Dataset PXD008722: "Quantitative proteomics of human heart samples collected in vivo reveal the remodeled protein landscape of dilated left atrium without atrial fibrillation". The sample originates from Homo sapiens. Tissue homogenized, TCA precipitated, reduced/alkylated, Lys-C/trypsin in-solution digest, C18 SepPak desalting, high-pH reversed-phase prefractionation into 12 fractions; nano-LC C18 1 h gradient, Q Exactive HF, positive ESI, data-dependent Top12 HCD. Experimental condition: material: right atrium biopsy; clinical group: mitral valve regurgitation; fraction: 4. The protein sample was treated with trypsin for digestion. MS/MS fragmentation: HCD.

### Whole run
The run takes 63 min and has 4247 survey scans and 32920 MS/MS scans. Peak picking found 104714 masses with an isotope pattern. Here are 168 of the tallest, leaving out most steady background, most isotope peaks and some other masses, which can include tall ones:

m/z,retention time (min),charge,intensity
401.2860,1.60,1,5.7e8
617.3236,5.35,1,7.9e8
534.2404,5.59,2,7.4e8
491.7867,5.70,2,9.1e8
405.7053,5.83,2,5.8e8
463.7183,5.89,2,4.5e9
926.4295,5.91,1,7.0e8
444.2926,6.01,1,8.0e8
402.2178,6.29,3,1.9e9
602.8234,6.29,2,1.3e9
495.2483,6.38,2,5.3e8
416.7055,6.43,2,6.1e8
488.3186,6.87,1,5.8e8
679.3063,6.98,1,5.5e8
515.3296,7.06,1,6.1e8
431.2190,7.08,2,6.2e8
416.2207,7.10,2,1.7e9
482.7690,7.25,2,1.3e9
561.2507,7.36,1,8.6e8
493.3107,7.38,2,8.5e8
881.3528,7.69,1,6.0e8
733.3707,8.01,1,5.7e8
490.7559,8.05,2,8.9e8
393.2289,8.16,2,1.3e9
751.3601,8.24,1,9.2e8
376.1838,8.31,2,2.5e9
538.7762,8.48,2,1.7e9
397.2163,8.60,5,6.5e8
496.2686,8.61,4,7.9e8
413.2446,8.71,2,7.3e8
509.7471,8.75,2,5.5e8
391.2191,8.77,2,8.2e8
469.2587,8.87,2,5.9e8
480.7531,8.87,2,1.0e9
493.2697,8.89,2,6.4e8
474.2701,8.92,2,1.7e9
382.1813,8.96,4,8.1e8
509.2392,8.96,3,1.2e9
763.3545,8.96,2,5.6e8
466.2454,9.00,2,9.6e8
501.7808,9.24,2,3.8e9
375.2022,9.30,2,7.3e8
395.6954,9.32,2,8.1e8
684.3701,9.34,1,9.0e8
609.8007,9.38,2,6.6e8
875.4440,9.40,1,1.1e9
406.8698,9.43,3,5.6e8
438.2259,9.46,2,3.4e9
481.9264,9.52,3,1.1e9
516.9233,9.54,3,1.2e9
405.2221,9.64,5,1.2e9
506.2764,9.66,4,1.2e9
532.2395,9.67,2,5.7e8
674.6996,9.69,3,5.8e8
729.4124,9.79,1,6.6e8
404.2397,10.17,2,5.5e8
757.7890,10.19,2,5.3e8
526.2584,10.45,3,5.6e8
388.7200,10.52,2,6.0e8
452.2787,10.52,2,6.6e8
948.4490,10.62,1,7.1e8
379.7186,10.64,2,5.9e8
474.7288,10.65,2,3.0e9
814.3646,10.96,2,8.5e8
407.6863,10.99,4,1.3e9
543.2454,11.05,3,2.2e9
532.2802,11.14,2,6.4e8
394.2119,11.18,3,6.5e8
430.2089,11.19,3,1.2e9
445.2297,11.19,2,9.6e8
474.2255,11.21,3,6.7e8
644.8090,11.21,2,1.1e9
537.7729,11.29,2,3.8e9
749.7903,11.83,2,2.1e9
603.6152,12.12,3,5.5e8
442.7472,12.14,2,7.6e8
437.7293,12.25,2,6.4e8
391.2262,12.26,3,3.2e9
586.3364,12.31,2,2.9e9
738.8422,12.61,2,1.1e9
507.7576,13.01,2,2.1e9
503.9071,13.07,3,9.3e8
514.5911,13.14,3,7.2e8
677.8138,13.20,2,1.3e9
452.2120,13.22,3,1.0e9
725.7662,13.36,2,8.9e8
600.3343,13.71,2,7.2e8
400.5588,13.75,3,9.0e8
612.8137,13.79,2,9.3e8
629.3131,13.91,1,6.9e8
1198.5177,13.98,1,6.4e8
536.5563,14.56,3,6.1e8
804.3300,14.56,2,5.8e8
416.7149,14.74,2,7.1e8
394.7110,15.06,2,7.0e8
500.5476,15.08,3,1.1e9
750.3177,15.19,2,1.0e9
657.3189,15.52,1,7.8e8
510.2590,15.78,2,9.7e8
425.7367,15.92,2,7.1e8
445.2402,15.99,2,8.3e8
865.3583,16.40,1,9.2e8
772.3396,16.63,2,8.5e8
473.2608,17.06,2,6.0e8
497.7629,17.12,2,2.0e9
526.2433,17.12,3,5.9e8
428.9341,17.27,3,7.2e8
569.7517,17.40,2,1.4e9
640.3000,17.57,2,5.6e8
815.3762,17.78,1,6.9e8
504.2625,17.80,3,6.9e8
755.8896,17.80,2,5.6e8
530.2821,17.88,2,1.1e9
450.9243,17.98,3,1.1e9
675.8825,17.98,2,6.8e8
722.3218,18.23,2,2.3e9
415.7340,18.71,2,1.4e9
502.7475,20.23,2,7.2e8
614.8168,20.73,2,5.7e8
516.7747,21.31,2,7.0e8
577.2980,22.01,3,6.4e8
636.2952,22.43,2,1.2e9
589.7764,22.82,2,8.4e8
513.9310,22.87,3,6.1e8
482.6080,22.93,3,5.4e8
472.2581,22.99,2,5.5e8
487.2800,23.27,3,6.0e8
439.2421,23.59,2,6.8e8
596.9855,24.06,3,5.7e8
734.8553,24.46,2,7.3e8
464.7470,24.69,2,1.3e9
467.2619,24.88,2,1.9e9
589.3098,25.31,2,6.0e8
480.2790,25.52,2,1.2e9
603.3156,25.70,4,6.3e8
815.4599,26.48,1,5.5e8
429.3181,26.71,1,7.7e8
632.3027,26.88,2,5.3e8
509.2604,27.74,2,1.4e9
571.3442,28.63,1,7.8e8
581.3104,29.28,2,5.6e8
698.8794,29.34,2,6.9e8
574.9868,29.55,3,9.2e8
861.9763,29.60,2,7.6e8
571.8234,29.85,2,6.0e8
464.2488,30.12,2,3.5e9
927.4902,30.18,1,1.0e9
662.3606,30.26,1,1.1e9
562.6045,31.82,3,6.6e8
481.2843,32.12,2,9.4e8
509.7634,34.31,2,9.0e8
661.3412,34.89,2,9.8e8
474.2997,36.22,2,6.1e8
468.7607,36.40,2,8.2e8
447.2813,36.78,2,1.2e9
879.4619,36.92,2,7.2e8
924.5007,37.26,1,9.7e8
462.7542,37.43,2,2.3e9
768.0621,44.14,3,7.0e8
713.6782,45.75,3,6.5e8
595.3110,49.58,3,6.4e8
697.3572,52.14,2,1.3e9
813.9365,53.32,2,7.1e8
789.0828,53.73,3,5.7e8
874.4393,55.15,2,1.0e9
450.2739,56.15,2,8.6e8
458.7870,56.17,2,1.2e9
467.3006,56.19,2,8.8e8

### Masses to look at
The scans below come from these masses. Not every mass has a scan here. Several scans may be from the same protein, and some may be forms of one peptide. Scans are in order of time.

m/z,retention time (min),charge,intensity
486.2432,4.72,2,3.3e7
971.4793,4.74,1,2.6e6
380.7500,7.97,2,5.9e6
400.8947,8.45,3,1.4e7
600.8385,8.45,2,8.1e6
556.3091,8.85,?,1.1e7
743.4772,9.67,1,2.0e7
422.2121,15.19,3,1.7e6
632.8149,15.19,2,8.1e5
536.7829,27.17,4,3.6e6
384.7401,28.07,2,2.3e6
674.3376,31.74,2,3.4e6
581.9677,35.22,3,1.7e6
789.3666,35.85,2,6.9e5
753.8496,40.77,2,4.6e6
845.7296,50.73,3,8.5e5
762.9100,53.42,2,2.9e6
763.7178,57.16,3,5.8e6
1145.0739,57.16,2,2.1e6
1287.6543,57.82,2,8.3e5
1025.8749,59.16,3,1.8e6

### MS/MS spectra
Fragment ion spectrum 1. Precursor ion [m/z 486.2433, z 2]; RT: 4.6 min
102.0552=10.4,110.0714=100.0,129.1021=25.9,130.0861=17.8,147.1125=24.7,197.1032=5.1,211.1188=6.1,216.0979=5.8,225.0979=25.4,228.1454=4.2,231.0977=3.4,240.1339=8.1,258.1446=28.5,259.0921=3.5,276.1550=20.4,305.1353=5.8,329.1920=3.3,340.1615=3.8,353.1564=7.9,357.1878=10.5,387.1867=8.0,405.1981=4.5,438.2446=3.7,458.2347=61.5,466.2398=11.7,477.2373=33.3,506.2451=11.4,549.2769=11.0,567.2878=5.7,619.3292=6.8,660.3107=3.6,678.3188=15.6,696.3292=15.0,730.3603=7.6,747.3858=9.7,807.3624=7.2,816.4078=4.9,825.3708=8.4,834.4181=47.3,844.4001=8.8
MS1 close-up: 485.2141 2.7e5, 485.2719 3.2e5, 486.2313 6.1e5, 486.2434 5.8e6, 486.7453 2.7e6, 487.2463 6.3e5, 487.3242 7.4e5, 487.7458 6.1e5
Proposed sequence: HSQLTEEK, 99%
From: Myosin-11 (MYH11, P35749)
Interpreted peaks: imm. E 102.0552; imm. H 110.0714; y1-H2O 129.1021; y1-NH3 130.0861; y1 147.1125; a2 197.1032; int. SQ 216.0979; b2 225.0979; int. TE 231.0977; y2-H2O 258.1446; int. EE 259.0921; y2 276.1550; b3 353.1564; y3-H2O 387.1867; y3 405.1981; a4 438.2446; b4 466.2398; prec-H2O 2+ 477.2373; y4 506.2451; b5-H2O 549.2769; b5 567.2878; y5 619.3292; b6-H2O 678.3188; b6 696.3292; y6-NH3 730.3603; y6 747.3858; b7-H2O 807.3624; y7-H2O 816.4078; b7 825.3708; y7 834.4181

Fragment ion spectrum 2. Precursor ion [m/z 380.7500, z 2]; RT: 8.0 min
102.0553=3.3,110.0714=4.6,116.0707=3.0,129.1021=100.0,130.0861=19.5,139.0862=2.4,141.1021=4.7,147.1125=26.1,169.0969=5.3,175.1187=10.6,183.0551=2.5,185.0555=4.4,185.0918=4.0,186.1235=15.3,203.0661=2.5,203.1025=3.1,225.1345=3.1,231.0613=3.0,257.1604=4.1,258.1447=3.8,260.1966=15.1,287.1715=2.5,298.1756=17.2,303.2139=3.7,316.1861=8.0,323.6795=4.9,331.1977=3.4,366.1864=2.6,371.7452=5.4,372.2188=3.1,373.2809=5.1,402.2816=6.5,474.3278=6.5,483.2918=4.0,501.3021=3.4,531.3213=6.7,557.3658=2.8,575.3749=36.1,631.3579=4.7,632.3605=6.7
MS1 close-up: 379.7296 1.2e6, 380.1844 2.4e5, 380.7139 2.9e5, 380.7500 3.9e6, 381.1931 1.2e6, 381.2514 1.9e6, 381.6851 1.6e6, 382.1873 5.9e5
Proposed sequence: GKTTLLK, 90%
From: ADP-ribosylation factor-like protein 3 (ARL3, P36405) (or a close relative)
Interpreted peaks: y1-H2O 129.1021; y1-NH3 130.0861; y1 147.1125; b2-NH3 169.0969; b2 186.1235; y2 260.1966; b3 287.1715; int. TTL-H2O 298.1756; int. TTL 316.1861; int. KTT 331.1977; prec-H2O 2+ 371.7452; y3 373.2809; y4 474.3278; b5-H2O 483.2918; b5 501.3021; y5-H2O 557.3658; y5 575.3749

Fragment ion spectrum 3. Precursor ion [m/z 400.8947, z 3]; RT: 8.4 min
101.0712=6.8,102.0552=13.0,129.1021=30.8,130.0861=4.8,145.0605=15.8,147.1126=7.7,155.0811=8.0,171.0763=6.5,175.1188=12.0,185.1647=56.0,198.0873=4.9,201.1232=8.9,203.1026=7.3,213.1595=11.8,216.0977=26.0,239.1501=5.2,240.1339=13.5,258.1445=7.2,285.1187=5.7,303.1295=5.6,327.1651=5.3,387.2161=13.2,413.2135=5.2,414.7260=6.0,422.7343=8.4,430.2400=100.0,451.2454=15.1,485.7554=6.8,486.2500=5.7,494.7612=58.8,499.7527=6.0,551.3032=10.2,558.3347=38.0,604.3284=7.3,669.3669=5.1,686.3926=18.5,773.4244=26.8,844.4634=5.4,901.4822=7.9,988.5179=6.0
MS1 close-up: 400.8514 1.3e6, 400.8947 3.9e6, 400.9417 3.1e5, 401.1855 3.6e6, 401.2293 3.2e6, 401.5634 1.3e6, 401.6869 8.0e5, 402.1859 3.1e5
Proposed sequence: VLSGASQKPASR, 99%
From: Pyruvate dehydrogenase E1 component subunit alpha, somatic form, mitochondrial (PDHA1, P08559)
Interpreted peaks: imm. Q 101.0712; int. SG 145.0605; y1 175.1188; a2 185.1647; int. SQ-H2O 198.0873; int. LS 201.1232; b2 213.1595; int. SQ 216.0977; int. LSG-H2O 240.1339; int. LSG 258.1445; int. SGAS 303.1295; y7 2+ 387.2161; y4-NH3 413.2135; y8 2+ 422.7343; y4 430.2400; y9 2+ 451.2454; y10-H2O 2+ 485.7554; y10-NH3 2+ 486.2500; y10 2+ 494.7612; y11 2+ 551.3032; y5 558.3347; y6-NH3 669.3669; y6 686.3926; y7 773.4244; y8 844.4634; y9 901.4822; y10 988.5179

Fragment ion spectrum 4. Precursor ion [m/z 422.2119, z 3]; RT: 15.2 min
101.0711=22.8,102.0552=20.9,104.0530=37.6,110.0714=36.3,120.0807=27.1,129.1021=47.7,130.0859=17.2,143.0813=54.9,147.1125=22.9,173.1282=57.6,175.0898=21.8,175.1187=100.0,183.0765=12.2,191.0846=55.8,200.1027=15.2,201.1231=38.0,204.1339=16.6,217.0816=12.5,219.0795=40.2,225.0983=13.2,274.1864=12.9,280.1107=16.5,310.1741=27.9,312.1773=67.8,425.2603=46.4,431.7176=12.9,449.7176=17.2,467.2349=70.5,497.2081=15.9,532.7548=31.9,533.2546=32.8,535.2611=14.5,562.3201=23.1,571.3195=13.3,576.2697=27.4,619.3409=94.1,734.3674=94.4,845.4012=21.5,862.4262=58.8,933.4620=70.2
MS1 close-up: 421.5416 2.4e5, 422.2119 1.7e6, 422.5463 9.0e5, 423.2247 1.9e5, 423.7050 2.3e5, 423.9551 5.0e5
Proposed sequence: LSMAQDGHIHR, 99%
From: Obscurin-like protein 1 (OBSL1, O75147)
Interpreted peaks: imm. Q 101.0711; imm. M 104.0530; imm. H 110.0714; a2 173.1282; y1 175.1187; int. SM-CO 191.0846; int. AQ 200.1027; b2 201.1231; int. SM 219.0795; y5 2+ 310.1741; y2 312.1773; y3 425.2603; y7 2+ 431.7176; y8 2+ 467.2349; y9 2+ 532.7548; y9 2+ M+1 533.2546; y4 562.3201; y10 2+ 576.2697; y5 619.3409; y6 734.3674; y7-NH3 845.4012; y7 862.4262; y8 933.4620

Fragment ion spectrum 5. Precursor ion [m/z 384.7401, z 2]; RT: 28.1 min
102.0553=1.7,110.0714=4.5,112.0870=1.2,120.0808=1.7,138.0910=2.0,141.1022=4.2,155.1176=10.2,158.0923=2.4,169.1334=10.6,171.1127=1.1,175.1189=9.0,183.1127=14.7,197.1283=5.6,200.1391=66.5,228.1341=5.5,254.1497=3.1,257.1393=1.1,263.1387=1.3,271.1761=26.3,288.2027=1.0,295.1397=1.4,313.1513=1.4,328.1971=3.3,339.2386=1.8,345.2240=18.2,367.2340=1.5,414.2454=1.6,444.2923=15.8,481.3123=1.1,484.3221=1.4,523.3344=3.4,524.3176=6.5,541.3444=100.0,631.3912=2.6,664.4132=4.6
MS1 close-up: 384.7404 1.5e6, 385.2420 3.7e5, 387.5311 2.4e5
Proposed sequence: NLPVGLR, 99%
From: Leiomodin-2 (LMOD2, Q6P5Q4)
Interpreted peaks: imm. R-NH3 112.0870; y1-NH3 158.0923; int. PV-CO 169.1334; int. GL 171.1127; y1 175.1189; int. PV 197.1283; a2 200.1391; b2 228.1341; int. PVG 254.1497; y5 2+ 271.1761; y2 288.2027; y3-NH3 328.1971; y3 345.2240; int. LPVG 367.2340; y4 444.2923; y5-NH3 524.3176; y5 541.3444

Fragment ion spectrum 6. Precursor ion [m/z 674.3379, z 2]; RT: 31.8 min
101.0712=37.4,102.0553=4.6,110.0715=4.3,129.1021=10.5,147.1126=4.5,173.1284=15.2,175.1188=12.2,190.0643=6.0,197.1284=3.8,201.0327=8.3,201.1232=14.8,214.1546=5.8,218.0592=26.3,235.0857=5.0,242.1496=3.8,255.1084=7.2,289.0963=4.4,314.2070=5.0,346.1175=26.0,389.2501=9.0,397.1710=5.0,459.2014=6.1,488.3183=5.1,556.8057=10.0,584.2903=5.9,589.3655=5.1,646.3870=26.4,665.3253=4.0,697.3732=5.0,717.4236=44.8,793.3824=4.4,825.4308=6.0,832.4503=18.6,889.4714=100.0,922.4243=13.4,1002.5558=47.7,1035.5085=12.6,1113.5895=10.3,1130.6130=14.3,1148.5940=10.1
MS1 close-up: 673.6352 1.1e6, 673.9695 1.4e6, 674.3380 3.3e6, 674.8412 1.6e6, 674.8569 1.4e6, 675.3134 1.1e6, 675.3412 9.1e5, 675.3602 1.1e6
Proposed sequence: GC[Carbamidomethyl]QLGDAGTVTLR, 99%
From: Obscurin-like protein 1 (OBSL1, O75147)
Interpreted peaks: imm. Q 101.0712; int. TV-CO 173.1284; y1 175.1188; a2 190.0643; int. TV 201.1232; int. QL-CO 214.1546; b2 218.0592; int. QL 242.1496; int. C[Carbamidomethyl]Q 289.0963; int. VTL 314.2070; b3 346.1175; y3 389.2501; b4 459.2014; y4 488.3183; y11-H2O 2+ 556.8057; y5 589.3655; y6 646.3870; prec-H2O 2+ 665.3253; y7 717.4236; y8 832.4503; y9 889.4714; y10 1002.5558; y11-NH3 1113.5895; y11 1130.6130

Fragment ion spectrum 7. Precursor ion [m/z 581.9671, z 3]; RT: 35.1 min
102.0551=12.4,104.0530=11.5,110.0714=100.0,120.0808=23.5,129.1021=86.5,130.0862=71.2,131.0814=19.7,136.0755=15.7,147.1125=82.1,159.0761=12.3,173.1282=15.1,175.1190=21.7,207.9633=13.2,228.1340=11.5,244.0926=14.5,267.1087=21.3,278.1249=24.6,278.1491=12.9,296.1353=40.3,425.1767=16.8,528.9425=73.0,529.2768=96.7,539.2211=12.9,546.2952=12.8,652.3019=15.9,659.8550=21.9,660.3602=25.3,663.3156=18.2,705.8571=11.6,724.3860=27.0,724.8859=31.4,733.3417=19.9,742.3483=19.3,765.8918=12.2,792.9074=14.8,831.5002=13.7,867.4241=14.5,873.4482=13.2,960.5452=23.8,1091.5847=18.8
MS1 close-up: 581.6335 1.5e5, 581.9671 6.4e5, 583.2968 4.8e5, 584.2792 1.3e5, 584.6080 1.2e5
Proposed sequence: SAHENLMEAIRGSSIK selected as M+1, 99%
From: Leiomodin-2 (LMOD2, Q6P5Q4)
Interpreted peaks: imm. E 102.0551; imm. M 104.0530; imm. H 110.0714; y1-H2O 129.1021; y1-NH3 130.0862; a2 131.0814; y1 147.1125; b2 159.0761; int. NL 228.1340; int. EN 244.0926; int. HE 267.1087; b3-H2O 278.1249; b3 296.1353; b4 425.1767; y14 3+ 528.9425; y14 3+ M+1 529.2768; b5 539.2211; y10 2+ 546.2952; b6 652.3019; y12 2+ 659.8550; y12 2+ M+1 660.3602; y13 2+ 724.3860; y13 2+ M+1 724.8859; b14-H2O 2+ 733.3417; b14 2+ 742.3483; y14 2+ 792.9074; y8 831.5002; y9 960.5452; y10 1091.5847

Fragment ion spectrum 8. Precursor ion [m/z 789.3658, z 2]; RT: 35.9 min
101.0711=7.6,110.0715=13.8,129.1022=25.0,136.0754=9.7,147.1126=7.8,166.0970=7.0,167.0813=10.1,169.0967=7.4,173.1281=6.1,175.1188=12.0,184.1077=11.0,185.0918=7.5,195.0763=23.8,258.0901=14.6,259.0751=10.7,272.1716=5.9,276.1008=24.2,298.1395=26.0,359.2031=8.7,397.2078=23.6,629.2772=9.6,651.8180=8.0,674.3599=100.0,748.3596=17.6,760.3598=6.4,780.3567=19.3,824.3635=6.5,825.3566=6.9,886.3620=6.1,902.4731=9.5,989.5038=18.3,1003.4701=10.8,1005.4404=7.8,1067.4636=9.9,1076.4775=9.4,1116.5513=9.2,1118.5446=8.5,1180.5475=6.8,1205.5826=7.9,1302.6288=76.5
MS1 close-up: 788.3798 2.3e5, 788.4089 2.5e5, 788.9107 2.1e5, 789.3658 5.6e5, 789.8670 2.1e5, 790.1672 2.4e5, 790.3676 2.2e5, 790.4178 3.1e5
Proposed sequence: QM[Oxidation]PSESLDPAFSPR, 99%
From: BRISC complex subunit Abraxas 2 (ABRAXAS2, Q15018)
Interpreted peaks: a1 101.0711; int. PS-H2O 167.0813; int. PA 169.0967; y1 175.1188; int. PS 185.0918; b2-H2O 258.0901; b2-NH3 259.0751; y2 272.1716; b2 276.1008; y3 359.2031; int. LDPA 397.2078; int. PSESLD 629.2772; y12 2+ 651.8180; y6 674.3599; prec-H2O 2+ 780.3567; b8-H2O 886.3620; y8 902.4731; y9 989.5038; y10 1118.5446; y11 1205.5826; y12 1302.6288

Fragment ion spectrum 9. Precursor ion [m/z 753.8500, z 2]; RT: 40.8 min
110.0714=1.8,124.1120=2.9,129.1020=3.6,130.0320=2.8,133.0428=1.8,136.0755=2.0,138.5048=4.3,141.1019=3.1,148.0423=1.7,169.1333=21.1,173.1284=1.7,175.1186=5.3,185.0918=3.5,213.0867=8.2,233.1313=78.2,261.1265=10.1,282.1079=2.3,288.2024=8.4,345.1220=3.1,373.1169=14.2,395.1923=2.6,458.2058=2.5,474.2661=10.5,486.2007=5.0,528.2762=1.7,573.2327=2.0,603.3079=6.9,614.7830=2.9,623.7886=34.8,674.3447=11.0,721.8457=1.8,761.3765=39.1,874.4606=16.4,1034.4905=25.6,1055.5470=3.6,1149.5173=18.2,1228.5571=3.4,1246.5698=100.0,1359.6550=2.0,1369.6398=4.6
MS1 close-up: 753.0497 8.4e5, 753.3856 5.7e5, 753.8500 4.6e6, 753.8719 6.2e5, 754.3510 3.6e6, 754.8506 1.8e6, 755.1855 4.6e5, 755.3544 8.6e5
Proposed sequence: M[Oxidation]LPDC[Carbamidomethyl]LSAEGELR, 99%
From: Mitochondrial coenzyme A diphosphatase NUDT8 (NUDT8, Q8WV74)
Interpreted peaks: imm. C(cam) 133.0428; y1 175.1186; int. PD-CO 185.0918; int. PD 213.0867; a2 233.1313; b2 261.1265; y2 288.2024; int. PDC[Carbamidomethyl] 373.1169; y4 474.2661; int. LPDC[Carbamidomethyl] 486.2007; int. PDC[Carbamidomethyl]LS 573.2327; y5 603.3079; y11-H2O 2+ 614.7830; y11 2+ 623.7886; y6 674.3447; prec-CH4SO 2+ 721.8457; y7 761.3765; y8 874.4606; y9 1034.4905; y10 1149.5173; y11-H2O 1228.5571; y11 1246.5698; y12 1359.6550

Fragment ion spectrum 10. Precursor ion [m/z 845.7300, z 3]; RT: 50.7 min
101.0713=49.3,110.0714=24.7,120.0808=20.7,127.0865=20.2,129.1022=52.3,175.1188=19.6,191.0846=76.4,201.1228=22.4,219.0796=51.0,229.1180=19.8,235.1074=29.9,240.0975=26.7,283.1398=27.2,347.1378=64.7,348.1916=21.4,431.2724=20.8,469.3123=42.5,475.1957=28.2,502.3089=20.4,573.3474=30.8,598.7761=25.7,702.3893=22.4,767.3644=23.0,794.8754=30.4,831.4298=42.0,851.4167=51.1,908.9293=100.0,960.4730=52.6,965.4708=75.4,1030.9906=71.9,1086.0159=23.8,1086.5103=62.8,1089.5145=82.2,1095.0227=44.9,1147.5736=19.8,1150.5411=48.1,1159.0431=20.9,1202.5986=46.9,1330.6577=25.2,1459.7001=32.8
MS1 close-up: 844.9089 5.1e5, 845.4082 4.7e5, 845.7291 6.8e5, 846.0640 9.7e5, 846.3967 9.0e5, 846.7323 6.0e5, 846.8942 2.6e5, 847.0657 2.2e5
Proposed sequence: M[Oxidation]AQQMLDLEEQLEEEEAARQK, 99%
From: Myosin-11 (MYH11, P35749)
Interpreted peaks: imm. Q 101.0713; y1-H2O 129.1022; a2 191.0846; int. LD-CO 201.1228; b2 219.0796; int. LD 229.1180; b3-CH4SO 283.1398; b3 347.1378; y3 431.2724; b4 475.1957; y4 502.3089; y5 573.3474; y6 702.3893; y13 2+ 794.8754; y7 831.4298; y14 2+ 851.4167; y15 2+ 908.9293; y8 960.4730; y16 2+ 965.4708; y17 2+ 1030.9906; y18-H2O 2+ 1086.0159; y18-NH3 2+ 1086.5103; y9 1089.5145; y18 2+ 1095.0227; y19-NH3 2+ 1150.5411; y19 2+ 1159.0431; y10 1202.5986; y11 1330.6577; y12 1459.7001

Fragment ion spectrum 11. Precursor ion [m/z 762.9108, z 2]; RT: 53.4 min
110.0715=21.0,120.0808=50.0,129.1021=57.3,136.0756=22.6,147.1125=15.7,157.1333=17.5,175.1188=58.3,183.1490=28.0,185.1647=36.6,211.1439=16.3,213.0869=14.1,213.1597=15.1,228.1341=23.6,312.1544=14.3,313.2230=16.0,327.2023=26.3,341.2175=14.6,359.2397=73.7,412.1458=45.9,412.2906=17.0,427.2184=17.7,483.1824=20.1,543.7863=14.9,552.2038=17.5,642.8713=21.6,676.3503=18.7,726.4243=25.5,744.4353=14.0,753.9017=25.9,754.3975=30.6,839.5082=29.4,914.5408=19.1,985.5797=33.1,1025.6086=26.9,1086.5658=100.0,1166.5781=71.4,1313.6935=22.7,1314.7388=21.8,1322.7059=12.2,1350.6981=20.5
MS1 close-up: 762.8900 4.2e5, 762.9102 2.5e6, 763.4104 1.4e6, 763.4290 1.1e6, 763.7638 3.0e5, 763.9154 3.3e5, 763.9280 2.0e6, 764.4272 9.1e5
Proposed sequence: [Gln->pyro-Glu]-QENGASVILRDIAR, 90%
From: Elongation factor 1-delta (EEF1D, P29692)
Interpreted peaks: y1 175.1188; int. VI-CO 185.1647; a2 213.0869; int. VI 213.1597; y3 359.2397; b4 412.1458; b5 483.1824; b6-H2O 552.2038; y12 2+ 642.8713; y6-NH3 726.4243; prec-H2O 2+ 753.9017; prec-NH3 2+ 754.3975; y7-NH3 839.5082; y9-NH3 1025.6086; b11 1166.5781; a13 1322.7059; b13 1350.6981

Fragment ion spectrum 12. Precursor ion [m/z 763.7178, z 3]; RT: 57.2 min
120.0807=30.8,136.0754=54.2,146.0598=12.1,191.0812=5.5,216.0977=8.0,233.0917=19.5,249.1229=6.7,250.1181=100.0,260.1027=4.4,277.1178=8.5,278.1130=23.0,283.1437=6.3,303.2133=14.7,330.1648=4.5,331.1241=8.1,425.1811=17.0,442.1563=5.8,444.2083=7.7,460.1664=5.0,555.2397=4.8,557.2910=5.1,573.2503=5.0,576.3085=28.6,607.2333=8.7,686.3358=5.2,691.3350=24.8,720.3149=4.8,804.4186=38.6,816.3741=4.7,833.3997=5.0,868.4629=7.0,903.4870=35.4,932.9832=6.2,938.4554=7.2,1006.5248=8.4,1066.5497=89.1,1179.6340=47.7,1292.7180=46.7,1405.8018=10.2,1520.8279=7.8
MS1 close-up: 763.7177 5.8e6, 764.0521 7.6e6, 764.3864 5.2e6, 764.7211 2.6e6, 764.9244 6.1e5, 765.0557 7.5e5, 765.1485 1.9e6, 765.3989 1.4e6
Proposed sequence: NYFENTDILIYVIDSADRK, 99%
From: ADP-ribosylation factor-like protein 3 (ARL3, P36405)
Interpreted peaks: imm. F 120.0807; imm. Y 136.0754; int. NT 216.0977; int. FE-CO 249.1229; a2 250.1181; b2-H2O 260.1027; int. FE 277.1178; b2 278.1130; y2 303.2133; int. TDI 330.1648; int. NTD 331.1241; b3 425.1811; int. NTDI 444.2083; int. ENTD 460.1664; y5 576.3085; y6 691.3350; y7 804.4186; y15 2+ 868.4629; y8 903.4870; y16 2+ 932.9832; y17 2+ 1006.5248; y9 1066.5497; y10 1179.6340; y11 1292.7180; y12 1405.8018; y13 1520.8279

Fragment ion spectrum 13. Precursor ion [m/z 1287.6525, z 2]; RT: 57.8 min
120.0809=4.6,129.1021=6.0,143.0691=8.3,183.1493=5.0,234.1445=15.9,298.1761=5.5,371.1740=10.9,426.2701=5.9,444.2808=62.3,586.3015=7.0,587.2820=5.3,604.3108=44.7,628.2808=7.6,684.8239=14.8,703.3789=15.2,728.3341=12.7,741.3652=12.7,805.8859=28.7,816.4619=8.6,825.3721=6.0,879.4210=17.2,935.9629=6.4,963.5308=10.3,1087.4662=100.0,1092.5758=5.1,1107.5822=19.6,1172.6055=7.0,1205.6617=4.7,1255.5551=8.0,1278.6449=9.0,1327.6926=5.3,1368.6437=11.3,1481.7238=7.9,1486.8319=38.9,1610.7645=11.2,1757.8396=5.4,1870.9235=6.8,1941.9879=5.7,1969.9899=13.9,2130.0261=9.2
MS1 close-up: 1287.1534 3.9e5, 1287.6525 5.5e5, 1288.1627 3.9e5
Proposed sequence: TEEPPRDFDPALLEFLVC[Carbamidomethyl]PLSK selected as M+1, 99%
From: Protein preY, mitochondrial (PYURF, Q96I23)
Interpreted peaks: imm. F 120.0809; y1-H2O 129.1021; y2 234.1445; int. PLS 298.1761; int. C[Carbamidomethyl]PL 371.1740; y4-H2O 426.2701; y4 444.2808; y5-H2O 586.3015; y5-NH3 587.2820; y5 604.3108; b11 2+ 628.2808; b12 2+ 684.8239; y6 703.3789; int. PPRDFD 728.3341; b13 2+ 741.3652; b14 2+ 805.8859; y7 816.4619; b7 825.3721; b15 2+ 879.4210; b16 2+ 935.9629; y8 963.5308; b9 1087.4662; y9 1092.5758; y19 2+ 1107.5822; y10 1205.6617; b11 1255.5551; prec-NH3 2+ 1278.6449; b12 1368.6437; b13 1481.7238; y13 1486.8319; b14 1610.7645; b15 1757.8396; b16 1870.9235; a17 1941.9879; b17 1969.9899; b18 2130.0261

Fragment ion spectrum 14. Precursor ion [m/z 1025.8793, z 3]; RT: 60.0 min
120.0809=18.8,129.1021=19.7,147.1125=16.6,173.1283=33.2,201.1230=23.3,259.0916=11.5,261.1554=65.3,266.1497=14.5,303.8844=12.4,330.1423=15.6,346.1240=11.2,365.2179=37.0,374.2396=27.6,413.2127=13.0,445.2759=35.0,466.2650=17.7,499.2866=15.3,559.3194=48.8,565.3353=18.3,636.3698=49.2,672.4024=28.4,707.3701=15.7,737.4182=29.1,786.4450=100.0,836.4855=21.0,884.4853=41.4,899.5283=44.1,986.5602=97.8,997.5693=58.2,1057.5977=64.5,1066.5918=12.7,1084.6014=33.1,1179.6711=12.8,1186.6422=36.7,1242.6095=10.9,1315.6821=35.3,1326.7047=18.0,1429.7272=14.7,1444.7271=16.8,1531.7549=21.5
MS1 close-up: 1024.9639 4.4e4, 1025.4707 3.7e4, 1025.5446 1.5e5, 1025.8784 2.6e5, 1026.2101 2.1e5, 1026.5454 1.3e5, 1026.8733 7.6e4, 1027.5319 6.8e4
Proposed sequence: no confident match

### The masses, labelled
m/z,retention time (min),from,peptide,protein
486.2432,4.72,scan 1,HSQLTEEK,MYH11
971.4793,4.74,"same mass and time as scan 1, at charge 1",HSQLTEEK,MYH11
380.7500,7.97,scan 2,GKTTLLK,ARL3 (or a close relative)
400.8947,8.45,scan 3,VLSGASQKPASR,PDHA1
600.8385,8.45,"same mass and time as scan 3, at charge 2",VLSGASQKPASR,PDHA1
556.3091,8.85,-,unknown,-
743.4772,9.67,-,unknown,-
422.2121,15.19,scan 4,LSMAQDGHIHR,OBSL1
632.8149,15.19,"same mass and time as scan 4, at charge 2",LSMAQDGHIHR,OBSL1
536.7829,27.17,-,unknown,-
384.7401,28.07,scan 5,NLPVGLR,LMOD2
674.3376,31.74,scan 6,GC[Carbamidomethyl]QLGDAGTVTLR,OBSL1
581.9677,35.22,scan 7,SAHENLMEAIRGSSIK selected as M+1,LMOD2
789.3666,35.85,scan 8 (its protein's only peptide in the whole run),QM[Oxidation]PSESLDPAFSPR,ABRAXAS2 (rests on one peptide)
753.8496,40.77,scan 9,M[Oxidation]LPDC[Carbamidomethyl]LSAEGELR,NUDT8
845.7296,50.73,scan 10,M[Oxidation]AQQMLDLEEQLEEEEAARQK,MYH11
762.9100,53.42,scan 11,[Gln->pyro-Glu]-QENGASVILRDIAR,EEF1D
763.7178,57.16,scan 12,NYFENTDILIYVIDSADRK,ARL3
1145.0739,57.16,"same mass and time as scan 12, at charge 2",NYFENTDILIYVIDSADRK,ARL3
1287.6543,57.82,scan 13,TEEPPRDFDPALLEFLVC[Carbamidomethyl]PLSK selected as M+1,PYURF
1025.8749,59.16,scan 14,unknown,-

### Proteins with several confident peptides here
- Scans 1 and 10: 2 peptides of Myosin-11 (MYH11, P35749). These scans cover residues 882-889 and 948-968 of its 1972 residues.
- Scans 2 and 12: 2 peptides of ADP-ribosylation factor-like protein 3 (ARL3, P36405). These scans cover residues 29-35 and 80-98 of its 182 residues. 1 of the peptides could also come from a close relative.
- Scans 4 and 6: 2 peptides of Obscurin-like protein 1 (OBSL1, O75147). These scans cover residues 1420-1432 and 1496-1506 of its 1896 residues.
- Scans 5 and 7: 2 peptides of Leiomodin-2 (LMOD2, Q6P5Q4). These scans cover residues 45-51 and 520-535 of its 547 residues.